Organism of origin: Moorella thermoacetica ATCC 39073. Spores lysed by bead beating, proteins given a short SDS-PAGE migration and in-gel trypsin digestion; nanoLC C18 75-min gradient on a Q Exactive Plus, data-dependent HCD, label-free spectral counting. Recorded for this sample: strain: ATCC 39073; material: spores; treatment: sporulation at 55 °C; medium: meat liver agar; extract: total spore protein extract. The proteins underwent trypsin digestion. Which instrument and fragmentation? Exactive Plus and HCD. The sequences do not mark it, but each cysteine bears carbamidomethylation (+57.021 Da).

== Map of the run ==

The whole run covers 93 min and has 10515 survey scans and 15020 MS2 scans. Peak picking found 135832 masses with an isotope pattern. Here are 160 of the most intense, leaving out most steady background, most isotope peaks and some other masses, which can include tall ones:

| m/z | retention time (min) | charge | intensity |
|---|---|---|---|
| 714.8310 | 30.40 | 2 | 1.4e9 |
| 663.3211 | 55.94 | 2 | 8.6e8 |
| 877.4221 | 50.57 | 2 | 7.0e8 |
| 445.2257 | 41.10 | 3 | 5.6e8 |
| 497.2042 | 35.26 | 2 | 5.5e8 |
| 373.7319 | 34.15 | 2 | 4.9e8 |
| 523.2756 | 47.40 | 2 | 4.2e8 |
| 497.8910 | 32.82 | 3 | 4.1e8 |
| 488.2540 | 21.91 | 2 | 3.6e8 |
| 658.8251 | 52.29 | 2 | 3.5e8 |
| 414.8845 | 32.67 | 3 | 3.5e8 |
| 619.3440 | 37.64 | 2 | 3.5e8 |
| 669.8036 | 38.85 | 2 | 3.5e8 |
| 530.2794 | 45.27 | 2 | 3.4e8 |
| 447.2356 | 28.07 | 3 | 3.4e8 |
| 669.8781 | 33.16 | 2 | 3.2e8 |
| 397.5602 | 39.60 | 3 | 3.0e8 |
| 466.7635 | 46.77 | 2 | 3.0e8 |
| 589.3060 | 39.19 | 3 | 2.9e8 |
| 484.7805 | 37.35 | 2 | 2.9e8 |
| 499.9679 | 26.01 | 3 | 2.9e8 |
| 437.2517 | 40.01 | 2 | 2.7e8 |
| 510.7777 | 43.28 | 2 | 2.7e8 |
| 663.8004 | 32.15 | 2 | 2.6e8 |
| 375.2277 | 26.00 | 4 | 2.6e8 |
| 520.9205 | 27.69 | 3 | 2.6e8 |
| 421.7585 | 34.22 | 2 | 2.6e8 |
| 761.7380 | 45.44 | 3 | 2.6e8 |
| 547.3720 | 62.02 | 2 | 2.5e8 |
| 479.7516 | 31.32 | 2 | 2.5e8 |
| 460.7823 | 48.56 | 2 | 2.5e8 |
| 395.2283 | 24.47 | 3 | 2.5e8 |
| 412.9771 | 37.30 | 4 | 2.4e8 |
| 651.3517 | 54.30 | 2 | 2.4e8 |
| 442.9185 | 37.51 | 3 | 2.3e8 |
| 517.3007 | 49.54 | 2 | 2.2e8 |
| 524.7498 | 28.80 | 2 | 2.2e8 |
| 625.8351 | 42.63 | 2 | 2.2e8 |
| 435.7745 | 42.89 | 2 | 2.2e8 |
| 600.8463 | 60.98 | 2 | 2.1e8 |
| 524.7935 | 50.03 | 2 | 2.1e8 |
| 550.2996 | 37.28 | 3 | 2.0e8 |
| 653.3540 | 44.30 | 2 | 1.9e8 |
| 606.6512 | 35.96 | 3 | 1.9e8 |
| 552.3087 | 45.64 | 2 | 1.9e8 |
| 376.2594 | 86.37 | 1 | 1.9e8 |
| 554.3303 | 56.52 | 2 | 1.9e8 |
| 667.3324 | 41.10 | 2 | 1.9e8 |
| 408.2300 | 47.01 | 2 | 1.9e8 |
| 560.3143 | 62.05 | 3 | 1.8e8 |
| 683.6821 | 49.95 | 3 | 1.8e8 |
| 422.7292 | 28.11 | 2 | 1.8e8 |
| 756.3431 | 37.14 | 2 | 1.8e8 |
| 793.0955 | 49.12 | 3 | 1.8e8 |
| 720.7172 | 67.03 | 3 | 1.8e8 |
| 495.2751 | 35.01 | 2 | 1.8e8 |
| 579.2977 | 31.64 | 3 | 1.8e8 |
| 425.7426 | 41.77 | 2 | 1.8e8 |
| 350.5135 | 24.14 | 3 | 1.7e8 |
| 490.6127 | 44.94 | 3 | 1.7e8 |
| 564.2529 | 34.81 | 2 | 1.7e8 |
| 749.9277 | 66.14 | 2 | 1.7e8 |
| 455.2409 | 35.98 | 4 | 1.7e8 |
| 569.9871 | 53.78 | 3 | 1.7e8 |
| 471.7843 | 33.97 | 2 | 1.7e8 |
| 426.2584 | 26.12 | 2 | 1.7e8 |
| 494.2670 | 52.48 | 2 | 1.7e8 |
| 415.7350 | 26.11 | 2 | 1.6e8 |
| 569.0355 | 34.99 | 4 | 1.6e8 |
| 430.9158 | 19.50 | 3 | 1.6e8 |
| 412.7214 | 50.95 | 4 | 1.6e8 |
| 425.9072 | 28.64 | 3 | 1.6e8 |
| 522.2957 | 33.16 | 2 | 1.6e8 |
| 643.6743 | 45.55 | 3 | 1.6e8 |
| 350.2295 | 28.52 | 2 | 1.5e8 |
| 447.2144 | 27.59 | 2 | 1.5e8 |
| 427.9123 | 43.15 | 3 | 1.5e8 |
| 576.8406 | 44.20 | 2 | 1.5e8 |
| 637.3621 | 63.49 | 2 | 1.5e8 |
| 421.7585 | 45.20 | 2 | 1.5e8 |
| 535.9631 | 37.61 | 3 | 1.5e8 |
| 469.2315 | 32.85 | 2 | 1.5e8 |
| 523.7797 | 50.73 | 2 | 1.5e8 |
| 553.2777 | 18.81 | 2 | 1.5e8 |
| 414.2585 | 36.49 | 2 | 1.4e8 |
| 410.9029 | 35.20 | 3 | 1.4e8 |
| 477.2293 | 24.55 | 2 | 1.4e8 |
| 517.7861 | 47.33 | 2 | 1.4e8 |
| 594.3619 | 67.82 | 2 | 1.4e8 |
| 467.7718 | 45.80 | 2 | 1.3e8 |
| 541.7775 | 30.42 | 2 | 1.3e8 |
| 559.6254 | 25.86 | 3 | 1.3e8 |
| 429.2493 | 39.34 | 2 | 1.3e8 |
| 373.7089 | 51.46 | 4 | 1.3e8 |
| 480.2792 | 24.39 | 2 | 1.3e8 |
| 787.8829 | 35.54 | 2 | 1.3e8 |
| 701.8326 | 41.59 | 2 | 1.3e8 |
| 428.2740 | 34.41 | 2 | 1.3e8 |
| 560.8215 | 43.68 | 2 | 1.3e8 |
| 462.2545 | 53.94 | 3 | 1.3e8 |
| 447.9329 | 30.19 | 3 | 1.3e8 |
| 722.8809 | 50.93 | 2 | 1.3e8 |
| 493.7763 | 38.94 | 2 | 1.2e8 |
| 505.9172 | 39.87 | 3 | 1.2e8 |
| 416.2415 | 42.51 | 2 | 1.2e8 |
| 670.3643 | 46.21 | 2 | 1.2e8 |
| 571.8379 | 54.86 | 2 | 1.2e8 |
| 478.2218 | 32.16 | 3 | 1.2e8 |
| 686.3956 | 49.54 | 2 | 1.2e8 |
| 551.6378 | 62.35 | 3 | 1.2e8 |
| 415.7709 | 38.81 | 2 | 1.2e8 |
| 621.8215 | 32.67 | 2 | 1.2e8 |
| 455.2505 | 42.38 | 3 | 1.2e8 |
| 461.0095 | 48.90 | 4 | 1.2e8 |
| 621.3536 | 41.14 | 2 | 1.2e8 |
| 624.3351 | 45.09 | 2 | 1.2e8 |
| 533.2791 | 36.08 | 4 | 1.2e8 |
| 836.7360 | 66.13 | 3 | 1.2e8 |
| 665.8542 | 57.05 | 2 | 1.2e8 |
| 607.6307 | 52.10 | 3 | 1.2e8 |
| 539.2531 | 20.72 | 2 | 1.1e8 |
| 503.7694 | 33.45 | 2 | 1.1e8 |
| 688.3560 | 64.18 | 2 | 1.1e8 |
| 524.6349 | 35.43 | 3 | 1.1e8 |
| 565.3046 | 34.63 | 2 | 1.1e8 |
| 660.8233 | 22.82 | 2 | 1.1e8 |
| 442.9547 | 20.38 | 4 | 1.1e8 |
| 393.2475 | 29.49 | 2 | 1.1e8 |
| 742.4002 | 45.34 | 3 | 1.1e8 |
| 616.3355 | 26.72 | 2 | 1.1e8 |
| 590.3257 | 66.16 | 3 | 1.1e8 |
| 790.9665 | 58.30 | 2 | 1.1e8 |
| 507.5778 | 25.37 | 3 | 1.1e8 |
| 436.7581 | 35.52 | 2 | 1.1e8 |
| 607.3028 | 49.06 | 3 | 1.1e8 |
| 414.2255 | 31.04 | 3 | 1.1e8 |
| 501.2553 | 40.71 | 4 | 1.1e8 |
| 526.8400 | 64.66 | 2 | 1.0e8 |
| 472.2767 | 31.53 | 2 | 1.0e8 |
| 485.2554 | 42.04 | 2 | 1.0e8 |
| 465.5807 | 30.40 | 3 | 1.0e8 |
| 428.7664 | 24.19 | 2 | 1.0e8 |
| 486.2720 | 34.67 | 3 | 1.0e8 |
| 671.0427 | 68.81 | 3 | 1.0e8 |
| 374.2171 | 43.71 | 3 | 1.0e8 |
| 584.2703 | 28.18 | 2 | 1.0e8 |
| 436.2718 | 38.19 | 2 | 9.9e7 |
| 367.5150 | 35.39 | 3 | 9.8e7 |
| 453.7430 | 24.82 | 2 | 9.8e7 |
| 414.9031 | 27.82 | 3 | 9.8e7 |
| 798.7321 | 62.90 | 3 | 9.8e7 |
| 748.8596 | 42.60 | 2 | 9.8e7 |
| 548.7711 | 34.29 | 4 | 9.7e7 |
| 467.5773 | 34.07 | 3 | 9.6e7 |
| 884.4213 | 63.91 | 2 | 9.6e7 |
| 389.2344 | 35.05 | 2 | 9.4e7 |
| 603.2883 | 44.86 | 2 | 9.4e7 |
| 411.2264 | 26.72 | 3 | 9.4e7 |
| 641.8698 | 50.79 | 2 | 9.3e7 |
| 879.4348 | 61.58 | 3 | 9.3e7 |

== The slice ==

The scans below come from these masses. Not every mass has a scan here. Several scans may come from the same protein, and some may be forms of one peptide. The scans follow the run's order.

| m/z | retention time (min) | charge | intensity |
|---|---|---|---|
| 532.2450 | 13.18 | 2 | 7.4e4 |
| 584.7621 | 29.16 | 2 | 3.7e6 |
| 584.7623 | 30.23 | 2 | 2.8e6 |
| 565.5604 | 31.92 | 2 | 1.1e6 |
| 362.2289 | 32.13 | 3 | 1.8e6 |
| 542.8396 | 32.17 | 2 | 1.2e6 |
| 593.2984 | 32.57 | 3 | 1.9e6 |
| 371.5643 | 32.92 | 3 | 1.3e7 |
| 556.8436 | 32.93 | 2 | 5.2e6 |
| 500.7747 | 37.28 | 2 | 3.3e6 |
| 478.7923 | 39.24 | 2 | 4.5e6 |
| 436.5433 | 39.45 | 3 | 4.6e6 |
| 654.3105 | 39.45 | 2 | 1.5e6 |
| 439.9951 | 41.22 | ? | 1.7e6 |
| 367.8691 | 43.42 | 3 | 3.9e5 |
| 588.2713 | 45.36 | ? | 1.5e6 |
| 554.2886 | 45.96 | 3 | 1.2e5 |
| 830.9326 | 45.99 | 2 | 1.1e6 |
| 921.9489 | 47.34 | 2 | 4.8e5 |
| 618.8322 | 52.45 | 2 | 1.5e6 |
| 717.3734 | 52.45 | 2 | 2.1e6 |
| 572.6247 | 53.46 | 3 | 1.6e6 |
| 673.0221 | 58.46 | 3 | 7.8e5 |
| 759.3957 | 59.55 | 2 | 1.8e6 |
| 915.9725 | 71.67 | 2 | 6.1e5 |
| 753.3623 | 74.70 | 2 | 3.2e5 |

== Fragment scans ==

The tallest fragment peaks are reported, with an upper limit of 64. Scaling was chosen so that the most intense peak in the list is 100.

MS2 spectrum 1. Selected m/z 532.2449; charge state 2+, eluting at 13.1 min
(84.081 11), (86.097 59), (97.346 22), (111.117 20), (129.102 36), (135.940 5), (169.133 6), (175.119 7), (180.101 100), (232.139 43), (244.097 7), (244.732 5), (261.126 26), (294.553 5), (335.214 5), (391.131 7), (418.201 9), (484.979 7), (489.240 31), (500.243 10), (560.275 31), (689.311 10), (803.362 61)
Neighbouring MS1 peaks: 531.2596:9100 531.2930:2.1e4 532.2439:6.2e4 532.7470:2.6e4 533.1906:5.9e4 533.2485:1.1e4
Rank 1: LM(ox)NEAAADGR
Probability: 0.99
Protein: Methanol:corrinoid methyltransferase (Moth_1209, Q2RJ66)
Fragment matches: 86.097 = immonium L/I, 175.119 = y1, 232.139 = y2, 261.126 = b2, 418.201 = y4, 489.240 = y5, 500.243 = p-CH4SO^2, 560.275 = y6, 689.311 = y7, 803.362 = y8

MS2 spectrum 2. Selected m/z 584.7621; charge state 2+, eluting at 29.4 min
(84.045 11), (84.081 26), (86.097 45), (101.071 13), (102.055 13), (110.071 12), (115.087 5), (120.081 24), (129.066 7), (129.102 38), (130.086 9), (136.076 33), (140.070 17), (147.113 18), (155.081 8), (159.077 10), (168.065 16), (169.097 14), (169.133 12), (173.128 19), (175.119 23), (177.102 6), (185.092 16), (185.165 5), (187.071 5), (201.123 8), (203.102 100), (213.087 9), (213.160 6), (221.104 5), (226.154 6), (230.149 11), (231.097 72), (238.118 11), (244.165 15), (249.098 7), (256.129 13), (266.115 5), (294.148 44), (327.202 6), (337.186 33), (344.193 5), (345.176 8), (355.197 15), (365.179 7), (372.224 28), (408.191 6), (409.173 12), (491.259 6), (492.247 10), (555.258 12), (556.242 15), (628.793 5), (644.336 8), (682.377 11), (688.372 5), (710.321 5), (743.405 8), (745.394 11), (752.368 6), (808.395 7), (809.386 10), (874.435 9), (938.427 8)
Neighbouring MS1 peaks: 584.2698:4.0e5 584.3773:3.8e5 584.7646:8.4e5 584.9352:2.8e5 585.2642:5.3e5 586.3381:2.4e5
Rank 1: TTSISCEENK
Probability: 0.35
Protein: Metalloprotease TldD (tldD, A0A1J5NXX1, Neomoorella thermoacetica), if the peptide is right
Fragment matches: 84.045 = immonium E-H2O, 84.081 = immonium K-NH3, 86.097 = immonium L/I, 102.055 = immonium E, 129.102 = y1-H2O, 130.086 = y1-NH3, 147.113 = y1, 185.092 = b2-H2O, 203.102 = b2

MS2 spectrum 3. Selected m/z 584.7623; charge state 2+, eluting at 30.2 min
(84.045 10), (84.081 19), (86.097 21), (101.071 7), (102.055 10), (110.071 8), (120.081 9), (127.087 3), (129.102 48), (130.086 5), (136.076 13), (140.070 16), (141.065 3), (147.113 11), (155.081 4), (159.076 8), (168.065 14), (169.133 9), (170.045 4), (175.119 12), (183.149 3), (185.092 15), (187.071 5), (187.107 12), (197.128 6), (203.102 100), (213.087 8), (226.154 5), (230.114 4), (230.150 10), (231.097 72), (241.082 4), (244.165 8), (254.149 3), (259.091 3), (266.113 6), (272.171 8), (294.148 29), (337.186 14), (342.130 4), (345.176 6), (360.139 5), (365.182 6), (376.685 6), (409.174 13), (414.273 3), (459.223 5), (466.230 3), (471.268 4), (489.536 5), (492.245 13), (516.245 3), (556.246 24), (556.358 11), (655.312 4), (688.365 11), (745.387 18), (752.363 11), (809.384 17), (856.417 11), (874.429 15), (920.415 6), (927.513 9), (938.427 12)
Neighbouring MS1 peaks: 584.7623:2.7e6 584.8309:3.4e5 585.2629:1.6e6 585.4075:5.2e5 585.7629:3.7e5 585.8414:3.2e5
Rank 1: unknown

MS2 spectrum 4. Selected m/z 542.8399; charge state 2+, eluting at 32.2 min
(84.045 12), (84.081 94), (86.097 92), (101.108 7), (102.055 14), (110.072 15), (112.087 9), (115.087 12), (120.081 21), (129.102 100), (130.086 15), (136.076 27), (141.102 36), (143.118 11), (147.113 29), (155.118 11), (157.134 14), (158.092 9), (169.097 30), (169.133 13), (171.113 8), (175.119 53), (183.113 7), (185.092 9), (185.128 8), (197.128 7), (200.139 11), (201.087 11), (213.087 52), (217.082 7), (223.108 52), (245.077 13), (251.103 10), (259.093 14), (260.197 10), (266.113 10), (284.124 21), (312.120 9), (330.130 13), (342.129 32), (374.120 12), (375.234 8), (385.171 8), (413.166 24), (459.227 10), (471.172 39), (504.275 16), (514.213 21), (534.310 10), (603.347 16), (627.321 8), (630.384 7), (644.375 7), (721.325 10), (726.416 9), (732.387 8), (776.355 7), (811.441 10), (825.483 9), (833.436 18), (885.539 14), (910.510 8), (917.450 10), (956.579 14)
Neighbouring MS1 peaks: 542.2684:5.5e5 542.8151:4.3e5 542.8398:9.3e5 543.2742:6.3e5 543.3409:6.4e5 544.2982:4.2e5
Rank 1: KAAALAAEVIK
Probability: 0.99
Protein: Methanol:corrinoid methyltransferase (Moth_1209, Q2RJ66)
Fragment matches: 84.045 = immonium E-H2O, 84.081 = immonium K-NH3, 86.097 = immonium L/I, 101.108 = a1, 102.055 = immonium E, 129.102 = y1-H2O, 130.086 = y1-NH3, 147.113 = y1, 183.113 = b2-NH3, 200.139 = b2, 260.197 = y2, 630.384 = y6, 726.416 = b8, 825.483 = b9, 885.539 = y9, 956.579 = y10

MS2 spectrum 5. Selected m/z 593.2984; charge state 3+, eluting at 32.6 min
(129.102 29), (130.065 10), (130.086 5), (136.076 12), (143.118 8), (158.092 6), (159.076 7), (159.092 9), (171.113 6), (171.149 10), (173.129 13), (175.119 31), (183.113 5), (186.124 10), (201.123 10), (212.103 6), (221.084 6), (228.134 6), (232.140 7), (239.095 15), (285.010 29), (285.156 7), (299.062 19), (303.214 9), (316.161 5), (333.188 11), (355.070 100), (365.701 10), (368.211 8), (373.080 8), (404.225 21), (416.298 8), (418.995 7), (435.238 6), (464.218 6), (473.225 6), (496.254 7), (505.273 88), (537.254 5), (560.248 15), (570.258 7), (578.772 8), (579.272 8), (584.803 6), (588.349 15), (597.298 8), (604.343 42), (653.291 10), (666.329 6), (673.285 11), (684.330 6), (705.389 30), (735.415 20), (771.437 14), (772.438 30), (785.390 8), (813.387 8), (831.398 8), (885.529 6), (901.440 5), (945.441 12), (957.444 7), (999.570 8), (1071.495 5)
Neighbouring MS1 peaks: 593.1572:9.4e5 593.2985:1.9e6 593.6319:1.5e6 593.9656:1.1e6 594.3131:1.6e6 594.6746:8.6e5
Rank 1: TGSLHTSFNQTVTATGR
Probability: 0.99
Protein: DNA polymerase I (polA, Q2RHE8)
Fragment matches: 158.092 = y1-NH3, 159.076 = b2, 175.119 = y1, 232.140 = y2, 316.161 = y3-NH3, 333.188 = y3, 404.225 = y4, 464.218 = b9-H2O^2, 473.225 = b9^2, 496.254 = b5, 505.273 = y5, 537.254 = b10^2, 578.772 = b11-H2O^2, 579.272 = b11-H2O^2+i, 597.298 = b6, 604.343 = y6, 684.330 = b7, 705.389 = y7, 813.387 = b8-H2O, 831.398 = b8, 945.441 = b9

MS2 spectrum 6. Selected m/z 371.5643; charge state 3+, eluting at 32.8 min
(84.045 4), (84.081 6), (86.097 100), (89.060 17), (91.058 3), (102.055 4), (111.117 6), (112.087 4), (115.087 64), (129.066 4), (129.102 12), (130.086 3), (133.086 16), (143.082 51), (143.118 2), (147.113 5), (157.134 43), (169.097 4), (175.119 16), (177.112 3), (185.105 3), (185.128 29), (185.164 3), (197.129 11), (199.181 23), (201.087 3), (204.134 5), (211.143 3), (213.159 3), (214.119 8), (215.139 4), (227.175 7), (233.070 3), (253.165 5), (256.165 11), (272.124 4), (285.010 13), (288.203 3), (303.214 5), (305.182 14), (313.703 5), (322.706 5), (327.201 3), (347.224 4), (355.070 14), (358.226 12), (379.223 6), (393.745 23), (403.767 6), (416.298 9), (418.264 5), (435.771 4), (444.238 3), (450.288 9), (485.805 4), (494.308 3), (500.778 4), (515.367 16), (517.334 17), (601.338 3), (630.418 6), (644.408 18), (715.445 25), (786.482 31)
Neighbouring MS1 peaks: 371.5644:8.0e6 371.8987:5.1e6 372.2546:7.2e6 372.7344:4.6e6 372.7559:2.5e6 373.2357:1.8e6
Rank 1: AAALAAEVIKR
Probability: 0.99
Protein: Methanol:corrinoid methyltransferase (Moth_1209, Q2RJ66)
Fragment matches: 84.045 = immonium E-H2O, 84.081 = immonium K-NH3, 86.097 = immonium L/I, 102.055 = immonium E, 112.087 = immonium R-NH3, 115.087 = a2, 143.082 = b2, 157.134 = internal AL-CO, 175.119 = y1, 185.128 = internal AL, 185.164 = internal VI-CO, 201.087 = internal AE, 213.159 = internal VI, 214.119 = b3, 256.165 = internal AAL, 272.124 = internal AAE, 303.214 = y2, 313.703 = y5-H2O^2, 322.706 = y5^2, 327.201 = b4, 358.226 = y6^2, 393.745 = y7^2, 416.298 = y3, 450.288 = y8^2, 485.805 = y9^2, 515.367 = y4, 644.408 = y5, 715.445 = y6, 786.482 = y7
Further peaks fit a co-eluting peptide: IIVITGK (2+), giving 147.113 = y1, 204.134 = y2, 227.175 = b2, 305.182 = y3, 418.264 = y4, 517.334 = y5, 630.418 = y6

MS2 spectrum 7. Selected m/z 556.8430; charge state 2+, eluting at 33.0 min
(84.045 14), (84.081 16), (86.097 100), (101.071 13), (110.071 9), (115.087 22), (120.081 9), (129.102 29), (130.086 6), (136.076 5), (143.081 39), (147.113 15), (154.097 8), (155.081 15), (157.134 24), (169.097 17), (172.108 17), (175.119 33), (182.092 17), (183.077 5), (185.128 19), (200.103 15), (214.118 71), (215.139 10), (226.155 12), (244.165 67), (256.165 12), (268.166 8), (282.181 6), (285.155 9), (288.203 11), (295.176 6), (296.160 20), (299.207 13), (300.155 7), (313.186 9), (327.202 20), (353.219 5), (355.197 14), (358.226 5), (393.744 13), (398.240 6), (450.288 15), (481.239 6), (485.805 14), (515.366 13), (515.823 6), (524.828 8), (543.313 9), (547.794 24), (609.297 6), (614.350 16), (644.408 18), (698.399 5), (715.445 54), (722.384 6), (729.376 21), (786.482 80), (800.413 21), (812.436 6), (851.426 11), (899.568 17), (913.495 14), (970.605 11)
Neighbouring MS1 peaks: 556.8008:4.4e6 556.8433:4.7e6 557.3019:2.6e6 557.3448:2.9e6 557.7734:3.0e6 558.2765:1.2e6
Same neutral mass as scan 6, at another charge and at about the same time. Recurring here: that scan's y4, y5, y6, y6^2, y7, y7^2, y8^2 and y9^2.
Rank 1: AAALAAEVIKR
Probability: 0.99
Protein: Methanol:corrinoid methyltransferase (Moth_1209, Q2RJ66)
Fragment matches: 84.045 = immonium E-H2O, 84.081 = immonium K-NH3, 86.097 = immonium L/I, 115.087 = a2, 143.081 = b2, 157.134 = internal AL-CO, 175.119 = y1, 185.128 = internal AL, 214.118 = b3, 256.165 = internal AAL, 299.207 = a4, 300.155 = internal AEV, 327.202 = b4, 358.226 = y6^2, 393.744 = y7^2, 398.240 = b5, 450.288 = y8^2, 485.805 = y9^2, 515.366 = y4, 644.408 = y5, 715.445 = y6, 786.482 = y7, 899.568 = y8, 970.605 = y9
Further peaks fit a co-eluting peptide: QALADAGLEPK (2+), giving 147.113 = y1, 200.103 = b2, 244.165 = y2, 313.186 = b3, 543.313 = y5, 614.350 = y6, 729.376 = y7, 800.413 = y8, 913.495 = y9

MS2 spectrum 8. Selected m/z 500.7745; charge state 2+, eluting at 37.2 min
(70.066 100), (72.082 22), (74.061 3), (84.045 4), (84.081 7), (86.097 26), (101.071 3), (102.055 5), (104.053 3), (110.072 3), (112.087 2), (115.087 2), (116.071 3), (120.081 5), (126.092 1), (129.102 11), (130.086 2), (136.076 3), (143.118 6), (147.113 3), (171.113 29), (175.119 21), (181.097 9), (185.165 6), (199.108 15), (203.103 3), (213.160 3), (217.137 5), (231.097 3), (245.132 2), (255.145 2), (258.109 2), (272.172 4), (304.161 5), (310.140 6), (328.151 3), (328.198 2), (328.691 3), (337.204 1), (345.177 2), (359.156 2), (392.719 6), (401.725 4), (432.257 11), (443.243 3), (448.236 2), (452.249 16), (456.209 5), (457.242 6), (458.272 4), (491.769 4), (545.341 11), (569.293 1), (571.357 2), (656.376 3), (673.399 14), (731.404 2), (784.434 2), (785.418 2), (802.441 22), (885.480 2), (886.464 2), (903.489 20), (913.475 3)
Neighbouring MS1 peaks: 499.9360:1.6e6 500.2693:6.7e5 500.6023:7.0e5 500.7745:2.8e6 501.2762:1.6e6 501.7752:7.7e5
Rank 1: no confident match

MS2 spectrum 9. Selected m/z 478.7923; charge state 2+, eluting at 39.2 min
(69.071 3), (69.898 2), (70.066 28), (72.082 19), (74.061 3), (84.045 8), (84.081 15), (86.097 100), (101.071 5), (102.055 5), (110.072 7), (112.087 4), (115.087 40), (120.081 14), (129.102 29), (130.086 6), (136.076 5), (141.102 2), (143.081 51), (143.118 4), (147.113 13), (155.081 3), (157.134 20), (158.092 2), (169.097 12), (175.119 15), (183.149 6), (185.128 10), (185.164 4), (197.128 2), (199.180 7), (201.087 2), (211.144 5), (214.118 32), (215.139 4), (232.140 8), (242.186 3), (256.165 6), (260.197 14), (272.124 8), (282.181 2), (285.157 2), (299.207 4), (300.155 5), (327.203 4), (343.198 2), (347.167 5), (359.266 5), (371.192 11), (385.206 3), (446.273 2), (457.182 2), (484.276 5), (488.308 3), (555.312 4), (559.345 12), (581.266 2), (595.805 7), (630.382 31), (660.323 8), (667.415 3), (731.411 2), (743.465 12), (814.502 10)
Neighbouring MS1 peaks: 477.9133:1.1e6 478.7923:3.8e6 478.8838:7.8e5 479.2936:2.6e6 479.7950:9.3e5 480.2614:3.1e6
Against scan 4, this peptide measures about 128.10 Da lighter. Shared peaks include that scan's y1, y2 and y6.
Rank 1: AAALAAEVIK
Probability: 0.99
Protein: Methanol:corrinoid methyltransferase (Moth_1209, Q2RJ66)
Fragment matches: 72.082 = immonium V, 84.045 = immonium E-H2O, 84.081 = immonium K-NH3, 86.097 = immonium L/I, 102.055 = immonium E, 115.087 = a2, 129.102 = y1-H2O, 130.086 = y1-NH3, 143.081 = b2, 147.113 = y1, 157.134 = internal AL-CO, 185.128 = internal AL, 201.087 = internal AE, 214.118 = b3, 242.186 = y2-H2O, 256.165 = internal AAL, 260.197 = y2, 272.124 = internal AAE, 299.207 = a4, 300.155 = internal AEV, 327.203 = b4, 359.266 = y3, 371.192 = internal AAEV, 385.206 = internal LAAE, 488.308 = y4, 559.345 = y5, 630.382 = y6, 743.465 = y7, 814.502 = y8

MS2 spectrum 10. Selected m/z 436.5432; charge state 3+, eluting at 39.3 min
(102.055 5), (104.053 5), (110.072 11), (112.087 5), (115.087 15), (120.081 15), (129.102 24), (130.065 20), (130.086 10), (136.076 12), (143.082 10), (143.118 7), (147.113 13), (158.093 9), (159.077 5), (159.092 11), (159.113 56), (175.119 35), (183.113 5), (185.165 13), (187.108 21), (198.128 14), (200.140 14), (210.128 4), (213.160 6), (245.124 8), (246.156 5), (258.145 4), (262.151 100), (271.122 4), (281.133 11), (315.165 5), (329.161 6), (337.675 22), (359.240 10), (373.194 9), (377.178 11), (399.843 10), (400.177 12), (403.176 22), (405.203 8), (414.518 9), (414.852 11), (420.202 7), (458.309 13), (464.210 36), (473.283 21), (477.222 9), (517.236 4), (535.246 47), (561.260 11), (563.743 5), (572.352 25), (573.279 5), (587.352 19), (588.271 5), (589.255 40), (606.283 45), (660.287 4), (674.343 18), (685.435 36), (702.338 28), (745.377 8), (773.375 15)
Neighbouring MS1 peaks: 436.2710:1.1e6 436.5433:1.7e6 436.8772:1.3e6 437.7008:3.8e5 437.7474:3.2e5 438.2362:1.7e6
Rank 1: MRDWLAASDSR
Probability: 0.99
Protein: Methanol:corrinoid methyltransferase (Moth_1209, Q2RJ66)
Fragment matches: 104.053 = immonium M, 112.087 = immonium R-NH3, 115.087 = internal AA-CO, 143.082 = internal AA, 158.093 = y1-NH3, 159.077 = internal AS, 159.092 = immonium W, 175.119 = y1, 245.124 = y2-NH3, 262.151 = y2, 271.122 = b2-NH3, 377.178 = y3, 403.176 = b3, 464.210 = y4, 517.236 = y5-H2O, 535.246 = y5, 561.260 = a4, 588.271 = y6-H2O, 589.255 = b4, 606.283 = y6, 674.343 = a5, 702.338 = b5, 745.377 = a6, 773.375 = b6

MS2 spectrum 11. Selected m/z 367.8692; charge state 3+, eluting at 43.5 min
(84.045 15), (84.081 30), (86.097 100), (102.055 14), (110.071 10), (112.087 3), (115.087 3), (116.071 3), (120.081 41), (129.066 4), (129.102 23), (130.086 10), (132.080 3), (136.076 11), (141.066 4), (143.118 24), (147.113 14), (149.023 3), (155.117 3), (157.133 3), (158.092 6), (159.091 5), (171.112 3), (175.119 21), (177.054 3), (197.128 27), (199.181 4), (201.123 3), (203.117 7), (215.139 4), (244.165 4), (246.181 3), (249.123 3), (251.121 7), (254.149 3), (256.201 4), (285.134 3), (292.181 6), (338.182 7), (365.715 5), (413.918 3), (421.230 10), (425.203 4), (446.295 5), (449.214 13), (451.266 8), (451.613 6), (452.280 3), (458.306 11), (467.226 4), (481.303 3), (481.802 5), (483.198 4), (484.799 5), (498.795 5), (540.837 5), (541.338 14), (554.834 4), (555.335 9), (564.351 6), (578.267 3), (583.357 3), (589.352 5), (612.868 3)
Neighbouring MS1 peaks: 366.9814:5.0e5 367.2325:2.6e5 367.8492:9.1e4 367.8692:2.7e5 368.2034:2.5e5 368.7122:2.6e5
Rank 1: ELEFHSLVK
Probability: 0.98
Protein: DNA polymerase I (polA, Q2RHE8)
Fragment matches: 84.045 = immonium E-H2O, 84.081 = immonium K-NH3, 86.097 = immonium L/I, 102.055 = a1, 110.071 = immonium H, 120.081 = immonium F, 129.102 = y1-H2O, 130.086 = y1-NH3, 147.113 = y1, 215.139 = a2, 246.181 = y2, 292.181 = y5^2, 338.182 = internal HSL, 365.715 = y6^2, 421.230 = y7-H2O^2, 446.295 = y4, 583.357 = y5

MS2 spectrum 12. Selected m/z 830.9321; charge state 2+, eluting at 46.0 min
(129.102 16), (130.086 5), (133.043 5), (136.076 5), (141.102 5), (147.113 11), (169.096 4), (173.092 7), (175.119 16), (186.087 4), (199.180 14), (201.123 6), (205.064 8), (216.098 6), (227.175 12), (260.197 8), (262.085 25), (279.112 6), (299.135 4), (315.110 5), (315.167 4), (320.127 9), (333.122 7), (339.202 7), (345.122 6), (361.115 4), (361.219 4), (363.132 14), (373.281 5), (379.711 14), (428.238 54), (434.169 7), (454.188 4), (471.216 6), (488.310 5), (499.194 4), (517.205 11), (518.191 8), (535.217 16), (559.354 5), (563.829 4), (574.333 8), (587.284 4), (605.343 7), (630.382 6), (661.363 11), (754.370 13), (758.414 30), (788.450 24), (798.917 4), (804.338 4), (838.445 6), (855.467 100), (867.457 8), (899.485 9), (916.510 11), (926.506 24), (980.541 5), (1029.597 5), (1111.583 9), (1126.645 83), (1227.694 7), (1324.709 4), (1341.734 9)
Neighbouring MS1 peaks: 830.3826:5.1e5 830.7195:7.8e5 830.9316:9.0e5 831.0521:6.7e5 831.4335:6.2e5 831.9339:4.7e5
Rank 1: TAM(ox)NTPIQGTAADIIK
Probability: 0.99
Protein: DNA polymerase I (polA, Q2RHE8)
Fragment matches: 129.102 = y1-H2O, 130.086 = y1-NH3, 147.113 = y1, 173.092 = b2, 260.197 = y2, 320.127 = b3, 333.122 = internal AM(ox)N, 339.202 = internal PIQ, 345.122 = internal M(ox)NT-H2O, 363.132 = internal M(ox)NT, 373.281 = y3, 434.169 = b4, 471.216 = b5-CH4SO, 488.310 = y4, 517.205 = b5-H2O, 518.191 = b5-NH3, 535.217 = b5, 563.829 = y11^2, 605.343 = y12-H2O^2, 630.382 = y6, 788.450 = y8, 899.485 = y9-NH3, 916.510 = y9, 1029.597 = y10, 1126.645 = y11, 1227.694 = y12, 1324.709 = y13-NH3, 1341.734 = y13
Further peaks fit a co-eluting peptide: ILECACGPCIGM(ox)GQAPPSGGVSVR (3+), giving 175.119 = y1, 227.175 = b2, 361.219 = y3, 574.333 = y6, 587.284 = b5, 661.363 = y7, 758.414 = y8, 804.338 = b7, 855.467 = y9, 926.506 = y10, 1111.583 = y12

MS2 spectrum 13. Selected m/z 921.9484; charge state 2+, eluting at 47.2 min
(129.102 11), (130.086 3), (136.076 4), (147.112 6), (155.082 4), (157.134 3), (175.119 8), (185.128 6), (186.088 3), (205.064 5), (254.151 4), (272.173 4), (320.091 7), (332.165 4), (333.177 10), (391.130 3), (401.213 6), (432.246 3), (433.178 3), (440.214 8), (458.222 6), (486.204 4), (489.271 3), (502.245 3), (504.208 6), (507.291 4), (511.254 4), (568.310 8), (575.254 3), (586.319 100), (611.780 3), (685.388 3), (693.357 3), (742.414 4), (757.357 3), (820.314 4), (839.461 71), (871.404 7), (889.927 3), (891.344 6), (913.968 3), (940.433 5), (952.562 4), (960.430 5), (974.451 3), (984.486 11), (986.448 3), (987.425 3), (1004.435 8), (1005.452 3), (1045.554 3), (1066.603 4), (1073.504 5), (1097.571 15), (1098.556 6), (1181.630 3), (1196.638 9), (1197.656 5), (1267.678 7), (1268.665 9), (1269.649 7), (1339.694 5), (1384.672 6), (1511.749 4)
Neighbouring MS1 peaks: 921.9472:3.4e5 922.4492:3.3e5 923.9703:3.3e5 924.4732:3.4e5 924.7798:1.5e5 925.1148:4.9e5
Rank 1: ALM(ox)GDASDNIPGVPGVGEK
Probability: 0.99
Protein: DNA polymerase I (polA, Q2RHE8)
Fragment matches: 129.102 = y1-H2O, 130.086 = y1-NH3, 147.112 = y1, 155.082 = internal PG, 157.134 = a2, 185.128 = b2, 205.064 = internal M(ox)G, 254.151 = internal PGV, 320.091 = internal M(ox)GD, 332.165 = b3, 333.177 = y3, 391.130 = internal M(ox)GDA, 432.246 = y4, 433.178 = internal LM(ox)GD, 440.214 = b5-CH4SO, 486.204 = b5-H2O, 489.271 = y5, 504.208 = b5, 507.291 = internal PGVPGV, 511.254 = b6-CH4SO, 568.310 = y6-H2O, 575.254 = b6, 586.319 = y6, 685.388 = y7, 742.414 = y8, 839.461 = y9, 891.344 = b9, 940.433 = b10-CH4SO, 952.562 = y10, 987.425 = b10-NH3, 1004.435 = b10, 1066.603 = y11, 1181.630 = y12, 1268.665 = y13, 1339.694 = y14, 1511.749 = y16

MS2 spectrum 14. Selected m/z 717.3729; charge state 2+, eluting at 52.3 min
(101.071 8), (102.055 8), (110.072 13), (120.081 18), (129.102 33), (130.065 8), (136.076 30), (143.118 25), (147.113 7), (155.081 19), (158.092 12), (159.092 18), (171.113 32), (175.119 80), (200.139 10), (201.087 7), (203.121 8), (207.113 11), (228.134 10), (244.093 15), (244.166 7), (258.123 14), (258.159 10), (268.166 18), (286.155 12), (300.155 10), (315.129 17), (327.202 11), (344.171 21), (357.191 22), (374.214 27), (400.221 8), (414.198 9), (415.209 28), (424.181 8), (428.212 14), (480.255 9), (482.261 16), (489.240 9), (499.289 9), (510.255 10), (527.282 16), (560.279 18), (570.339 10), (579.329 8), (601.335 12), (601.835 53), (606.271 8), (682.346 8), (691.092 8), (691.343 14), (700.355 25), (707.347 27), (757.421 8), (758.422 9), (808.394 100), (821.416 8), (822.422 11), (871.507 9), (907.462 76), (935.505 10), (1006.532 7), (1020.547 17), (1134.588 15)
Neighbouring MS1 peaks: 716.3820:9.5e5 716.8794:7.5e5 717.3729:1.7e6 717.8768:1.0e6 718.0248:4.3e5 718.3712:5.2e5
Rank 1: VAENLVTFADQAR
Probability: 0.99
Protein: DNA polymerase I (polA, Q2RHE8)
Fragment matches: 101.071 = immonium Q, 102.055 = immonium E, 120.081 = immonium F, 143.118 = a2, 158.092 = y1-NH3, 171.113 = b2, 175.119 = y1, 200.139 = internal NL-CO, 201.087 = internal AE, 228.134 = internal NL, 244.093 = internal EN, 300.155 = b3, 315.129 = internal AEN, 327.202 = internal NLV, 357.191 = y3-NH3, 374.214 = y3, 414.198 = b4, 428.212 = internal AENL, 489.240 = y4, 499.289 = a5, 510.255 = b5-NH3, 527.282 = b5, 560.279 = y5, 707.347 = y6, 808.394 = y7, 907.462 = y8, 1020.547 = y9, 1134.588 = y10

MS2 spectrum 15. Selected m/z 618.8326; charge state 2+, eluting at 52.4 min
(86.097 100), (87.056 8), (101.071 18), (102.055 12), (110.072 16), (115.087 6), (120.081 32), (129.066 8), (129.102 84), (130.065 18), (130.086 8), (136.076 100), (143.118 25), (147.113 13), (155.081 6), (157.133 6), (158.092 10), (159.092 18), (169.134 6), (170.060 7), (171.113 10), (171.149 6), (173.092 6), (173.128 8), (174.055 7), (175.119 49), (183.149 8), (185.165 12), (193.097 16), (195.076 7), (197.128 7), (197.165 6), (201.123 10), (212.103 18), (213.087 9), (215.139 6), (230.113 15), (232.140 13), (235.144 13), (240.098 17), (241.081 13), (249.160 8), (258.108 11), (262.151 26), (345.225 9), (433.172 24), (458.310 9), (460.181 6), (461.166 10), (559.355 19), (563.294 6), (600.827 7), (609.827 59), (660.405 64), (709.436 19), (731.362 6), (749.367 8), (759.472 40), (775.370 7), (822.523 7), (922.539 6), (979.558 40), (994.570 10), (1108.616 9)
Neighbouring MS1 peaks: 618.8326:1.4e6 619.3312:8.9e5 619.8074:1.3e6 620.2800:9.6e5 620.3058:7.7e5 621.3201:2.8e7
Rank 1: QEGYVTTLLGR
Probability: 0.99
Protein: DNA polymerase I (polA, Q2RHE8)
Fragment matches: 86.097 = immonium L/I, 101.071 = a1, 102.055 = immonium E, 136.076 = immonium Y, 143.118 = internal LG-CO, 158.092 = y1-NH3, 171.113 = internal LG, 173.128 = internal VT-CO, 175.119 = y1, 197.128 = internal TL-H2O, 201.123 = internal VT, 215.139 = internal TL, 230.113 = a2, 232.140 = y2, 240.098 = b2-H2O, 241.081 = b2-NH3, 258.108 = b2, 345.225 = y3, 458.310 = y4, 460.181 = b4-H2O, 461.166 = b4-NH3, 559.355 = y5, 609.827 = p-H2O^2, 660.405 = y6, 759.472 = y7, 922.539 = y8, 979.558 = y9

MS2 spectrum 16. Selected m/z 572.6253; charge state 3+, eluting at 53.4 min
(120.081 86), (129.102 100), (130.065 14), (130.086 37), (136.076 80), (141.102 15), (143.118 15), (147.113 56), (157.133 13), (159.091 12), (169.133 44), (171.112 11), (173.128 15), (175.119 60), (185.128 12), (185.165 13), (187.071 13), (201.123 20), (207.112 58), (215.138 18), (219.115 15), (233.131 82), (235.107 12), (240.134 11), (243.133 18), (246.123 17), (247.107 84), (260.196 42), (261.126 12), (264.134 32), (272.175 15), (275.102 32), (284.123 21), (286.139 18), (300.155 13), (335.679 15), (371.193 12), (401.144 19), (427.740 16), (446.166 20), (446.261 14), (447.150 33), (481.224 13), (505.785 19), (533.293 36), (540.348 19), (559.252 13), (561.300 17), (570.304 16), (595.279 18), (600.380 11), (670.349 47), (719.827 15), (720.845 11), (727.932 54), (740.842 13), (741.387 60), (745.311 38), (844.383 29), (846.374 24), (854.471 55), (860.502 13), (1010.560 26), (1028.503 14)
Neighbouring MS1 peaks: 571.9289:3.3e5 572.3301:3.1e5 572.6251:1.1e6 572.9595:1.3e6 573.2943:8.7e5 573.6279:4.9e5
Rank 1: QYGDLEGVLAHSGEIK
Probability: 0.99
Protein: DNA polymerase I (polA, Q2RHE8)
Fragment matches: 129.102 = y1-H2O, 130.086 = y1-NH3, 136.076 = immonium Y, 147.113 = y1, 157.133 = internal LA-CO, 185.128 = internal LA, 187.071 = internal EG, 215.138 = internal LE-CO, 243.133 = internal LE, 260.196 = y2, 264.134 = a2, 275.102 = b2-NH3, 286.139 = internal GDL, 300.155 = internal LEG, 335.679 = y6^2, 371.193 = y7^2, 427.740 = y8^2, 446.166 = b4-H2O, 446.261 = y4, 447.150 = b4-NH3, 505.785 = y10^2, 533.293 = y5, 559.252 = b5-H2O, 561.300 = y11-H2O^2, 570.304 = y11^2, 670.349 = y6, 719.827 = b14-H2O^2, 741.387 = y7, 745.311 = b7-H2O, 844.383 = b8-H2O, 854.471 = y8, 1010.560 = y10, 1028.503 = b10-H2O

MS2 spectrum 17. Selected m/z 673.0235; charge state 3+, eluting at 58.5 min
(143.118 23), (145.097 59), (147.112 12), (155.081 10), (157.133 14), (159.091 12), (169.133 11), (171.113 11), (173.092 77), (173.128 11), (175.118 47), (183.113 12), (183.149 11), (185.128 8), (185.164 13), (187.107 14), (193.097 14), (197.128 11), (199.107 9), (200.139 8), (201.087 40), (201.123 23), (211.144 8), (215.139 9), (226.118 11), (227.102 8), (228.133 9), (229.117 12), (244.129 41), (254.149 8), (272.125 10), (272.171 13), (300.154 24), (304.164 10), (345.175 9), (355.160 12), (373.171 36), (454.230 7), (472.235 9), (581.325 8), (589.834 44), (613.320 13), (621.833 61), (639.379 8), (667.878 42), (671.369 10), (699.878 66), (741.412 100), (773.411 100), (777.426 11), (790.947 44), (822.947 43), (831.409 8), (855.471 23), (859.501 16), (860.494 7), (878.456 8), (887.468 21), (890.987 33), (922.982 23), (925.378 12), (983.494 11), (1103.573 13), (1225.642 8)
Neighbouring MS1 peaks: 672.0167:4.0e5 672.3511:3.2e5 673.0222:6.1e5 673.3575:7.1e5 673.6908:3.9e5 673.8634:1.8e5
Rank 1: TAAEVFGVPLGEVTPAM(ox)RR
Probability: 0.90
Protein: DNA polymerase I (polA, Q2RHE8)
Fragment matches: 143.118 = internal LG-CO, 145.097 = a2, 155.081 = b2-H2O, 169.133 = internal VP-CO, 171.113 = internal LG, 173.092 = b2, 173.128 = internal VT-CO, 175.118 = y1, 183.113 = internal VT-H2O, 183.149 = internal PL-CO, 197.128 = internal VP, 199.107 = internal TP, 201.087 = internal AE, 201.123 = internal VT, 211.144 = internal PL, 226.118 = b3-H2O, 229.117 = internal EV, 244.129 = b3, 254.149 = internal GVP, 272.125 = internal AAE, 300.154 = internal AEV, 304.164 = internal VFG, 345.175 = a4, 355.160 = b4-H2O, 373.171 = b4, 454.230 = b5-H2O, 472.235 = b5, 589.834 = y11-CH4SO^2, 613.320 = y11-NH3^2, 621.833 = y11^2, 667.878 = y13-CH4SO^2, 671.369 = y12^2, 699.878 = y13^2, 741.412 = y14-CH4SO^2, 773.411 = y14^2, 790.947 = y15-CH4SO^2, 822.947 = y15^2, 855.471 = y16-CH4SO^2, 878.456 = y16-H2O^2, 887.468 = y16^2, 890.987 = y17-CH4SO^2, 922.982 = y17^2, 1225.642 = y11-NH3

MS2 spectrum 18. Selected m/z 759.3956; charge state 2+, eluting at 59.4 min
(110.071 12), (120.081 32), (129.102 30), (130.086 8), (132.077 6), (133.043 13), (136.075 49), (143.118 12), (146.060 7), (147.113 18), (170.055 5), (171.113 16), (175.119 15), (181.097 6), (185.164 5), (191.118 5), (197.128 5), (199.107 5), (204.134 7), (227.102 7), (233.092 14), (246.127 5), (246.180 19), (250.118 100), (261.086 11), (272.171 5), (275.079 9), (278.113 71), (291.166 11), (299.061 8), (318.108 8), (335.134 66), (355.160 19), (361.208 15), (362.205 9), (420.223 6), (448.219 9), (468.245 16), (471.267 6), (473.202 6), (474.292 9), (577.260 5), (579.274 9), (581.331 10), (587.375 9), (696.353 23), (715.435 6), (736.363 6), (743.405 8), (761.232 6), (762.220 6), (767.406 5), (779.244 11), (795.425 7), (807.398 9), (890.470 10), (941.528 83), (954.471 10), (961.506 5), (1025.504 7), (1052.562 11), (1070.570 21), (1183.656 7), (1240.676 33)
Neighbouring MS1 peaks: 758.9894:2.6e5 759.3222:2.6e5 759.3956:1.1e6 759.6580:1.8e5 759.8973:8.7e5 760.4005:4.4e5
Rank 1: NYGLEPEQLIDVK
Probability: 0.99
Protein: DNA polymerase I (polA, Q2RHE8)
Fragment matches: 129.102 = y1-H2O, 130.086 = y1-NH3, 136.075 = immonium Y, 143.118 = internal GL-CO, 147.113 = y1, 171.113 = internal GL, 199.107 = internal EP-CO, 227.102 = internal EP, 246.180 = y2, 250.118 = a2, 261.086 = b2-NH3, 278.113 = b2, 318.108 = b3-NH3, 335.134 = b3, 355.160 = internal PEQ, 361.208 = y3, 420.223 = a4, 448.219 = b4, 468.245 = internal PEQL, 471.267 = y8^2, 474.292 = y4, 577.260 = b5, 581.331 = internal PEQLI, 587.375 = y5, 696.353 = internal PEQLID, 715.435 = y6, 941.528 = y8, 1052.562 = y9-H2O, 1070.570 = y9, 1183.656 = y10, 1240.676 = y11

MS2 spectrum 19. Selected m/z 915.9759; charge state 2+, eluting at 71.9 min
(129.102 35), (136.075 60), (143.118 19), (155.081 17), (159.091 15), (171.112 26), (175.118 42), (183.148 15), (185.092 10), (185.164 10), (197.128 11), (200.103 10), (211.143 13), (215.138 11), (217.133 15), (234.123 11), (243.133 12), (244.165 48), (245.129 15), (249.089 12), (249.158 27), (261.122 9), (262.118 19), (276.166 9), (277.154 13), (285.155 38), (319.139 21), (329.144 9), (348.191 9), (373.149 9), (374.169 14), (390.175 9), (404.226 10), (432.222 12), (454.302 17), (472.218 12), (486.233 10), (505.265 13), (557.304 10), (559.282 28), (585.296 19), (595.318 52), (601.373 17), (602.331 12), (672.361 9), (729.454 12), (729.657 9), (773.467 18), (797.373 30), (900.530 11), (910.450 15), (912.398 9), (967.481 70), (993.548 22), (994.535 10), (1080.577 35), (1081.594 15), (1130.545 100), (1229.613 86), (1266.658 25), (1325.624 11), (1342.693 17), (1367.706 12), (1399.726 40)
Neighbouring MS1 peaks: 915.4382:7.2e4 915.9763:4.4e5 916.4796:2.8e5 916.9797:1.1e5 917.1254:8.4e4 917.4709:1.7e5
Rank 1: AVNFGIVYGISDYGLSR
Probability: 0.99
Protein: DNA polymerase I (polA, Q2RHE8)
Fragment matches: 136.075 = immonium Y, 143.118 = a2, 171.112 = b2, 175.118 = y1, 234.123 = internal NF-CO, 262.118 = internal NF, 285.155 = b3, 319.139 = internal NFG, 404.226 = a4, 432.222 = b4, 472.218 = b5-NH3, 585.296 = b6-NH3, 595.318 = y5, 602.331 = b6, 797.373 = y7, 967.481 = y9, 1130.545 = y10, 1229.613 = y11, 1342.693 = y12, 1399.726 = y13

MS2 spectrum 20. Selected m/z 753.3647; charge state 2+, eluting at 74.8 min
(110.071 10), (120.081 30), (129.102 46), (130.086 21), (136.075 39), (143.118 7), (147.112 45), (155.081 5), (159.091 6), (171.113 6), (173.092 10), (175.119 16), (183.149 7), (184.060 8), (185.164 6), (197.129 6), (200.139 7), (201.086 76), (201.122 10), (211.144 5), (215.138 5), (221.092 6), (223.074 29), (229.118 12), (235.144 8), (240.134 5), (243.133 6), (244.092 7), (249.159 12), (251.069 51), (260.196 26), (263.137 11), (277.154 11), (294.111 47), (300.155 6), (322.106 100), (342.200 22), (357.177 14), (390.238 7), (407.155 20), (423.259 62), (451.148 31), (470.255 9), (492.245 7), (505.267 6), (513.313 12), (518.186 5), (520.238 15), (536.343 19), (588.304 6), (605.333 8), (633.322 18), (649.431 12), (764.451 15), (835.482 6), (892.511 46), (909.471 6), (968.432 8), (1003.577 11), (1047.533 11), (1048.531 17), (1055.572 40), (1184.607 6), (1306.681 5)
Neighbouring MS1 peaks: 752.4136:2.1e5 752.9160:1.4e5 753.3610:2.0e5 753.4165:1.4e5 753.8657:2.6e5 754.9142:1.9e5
Rank 1: unassigned

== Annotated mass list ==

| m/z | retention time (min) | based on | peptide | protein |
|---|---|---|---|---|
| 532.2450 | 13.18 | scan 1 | LM(ox)NEAAADGR | Methanol:corrinoid methyltransferase (Q2RJ66) |
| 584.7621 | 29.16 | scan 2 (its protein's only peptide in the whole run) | TTSISCEENK (only a guess) | tldD, if the peptide is right (rests on one peptide) |
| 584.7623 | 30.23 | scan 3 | unknown | - |
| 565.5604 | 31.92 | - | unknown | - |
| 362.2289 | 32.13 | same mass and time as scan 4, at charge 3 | KAAALAAEVIK | Methanol:corrinoid methyltransferase (Q2RJ66) |
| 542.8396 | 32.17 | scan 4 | KAAALAAEVIK | Methanol:corrinoid methyltransferase (Q2RJ66) |
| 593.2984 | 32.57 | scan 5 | TGSLHTSFNQTVTATGR | polA |
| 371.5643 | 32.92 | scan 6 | AAALAAEVIKR | Methanol:corrinoid methyltransferase (Q2RJ66) |
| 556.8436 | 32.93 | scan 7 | AAALAAEVIKR | Methanol:corrinoid methyltransferase (Q2RJ66) |
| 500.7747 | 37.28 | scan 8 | unknown | - |
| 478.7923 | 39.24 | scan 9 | AAALAAEVIK | Methanol:corrinoid methyltransferase (Q2RJ66) |
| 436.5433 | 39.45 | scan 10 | MRDWLAASDSR | Methanol:corrinoid methyltransferase (Q2RJ66) |
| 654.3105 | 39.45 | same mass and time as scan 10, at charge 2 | MRDWLAASDSR | Methanol:corrinoid methyltransferase (Q2RJ66) |
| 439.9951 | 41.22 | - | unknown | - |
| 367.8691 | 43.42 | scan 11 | ELEFHSLVK | polA |
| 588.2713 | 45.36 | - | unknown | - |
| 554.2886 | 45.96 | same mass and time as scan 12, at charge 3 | TAM(ox)NTPIQGTAADIIK | polA |
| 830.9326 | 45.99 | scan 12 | TAM(ox)NTPIQGTAADIIK | polA |
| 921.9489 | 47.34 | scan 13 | ALM(ox)GDASDNIPGVPGVGEK | polA |
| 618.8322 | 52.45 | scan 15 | QEGYVTTLLGR | polA |
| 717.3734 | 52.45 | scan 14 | VAENLVTFADQAR | polA |
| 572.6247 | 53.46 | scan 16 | QYGDLEGVLAHSGEIK | polA |
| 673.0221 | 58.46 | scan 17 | TAAEVFGVPLGEVTPAM(ox)RR | polA |
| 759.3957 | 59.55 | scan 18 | NYGLEPEQLIDVK | polA |
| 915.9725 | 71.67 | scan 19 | AVNFGIVYGISDYGLSR | polA |
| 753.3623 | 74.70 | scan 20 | unknown | - |

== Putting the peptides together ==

- Scans 1, 4, 6, 7, 9 and 10: 5 peptides of Methanol:corrinoid methyltransferase (Moth_1209, Q2RJ66). These scans cover residues 342-351, 357-367 and 399-410 of its 476 residues.
- Scans 5, 11, 12, 13, 14, 15, 16, 17, 18 and 19: 10 peptides of DNA polymerase I (polA, Q2RHE8). These scans cover residues 171-202, 210-225, 229-241, 278-286, 604-620, 690-708, 712-728, 764-774 and 795-810 of its 885 residues.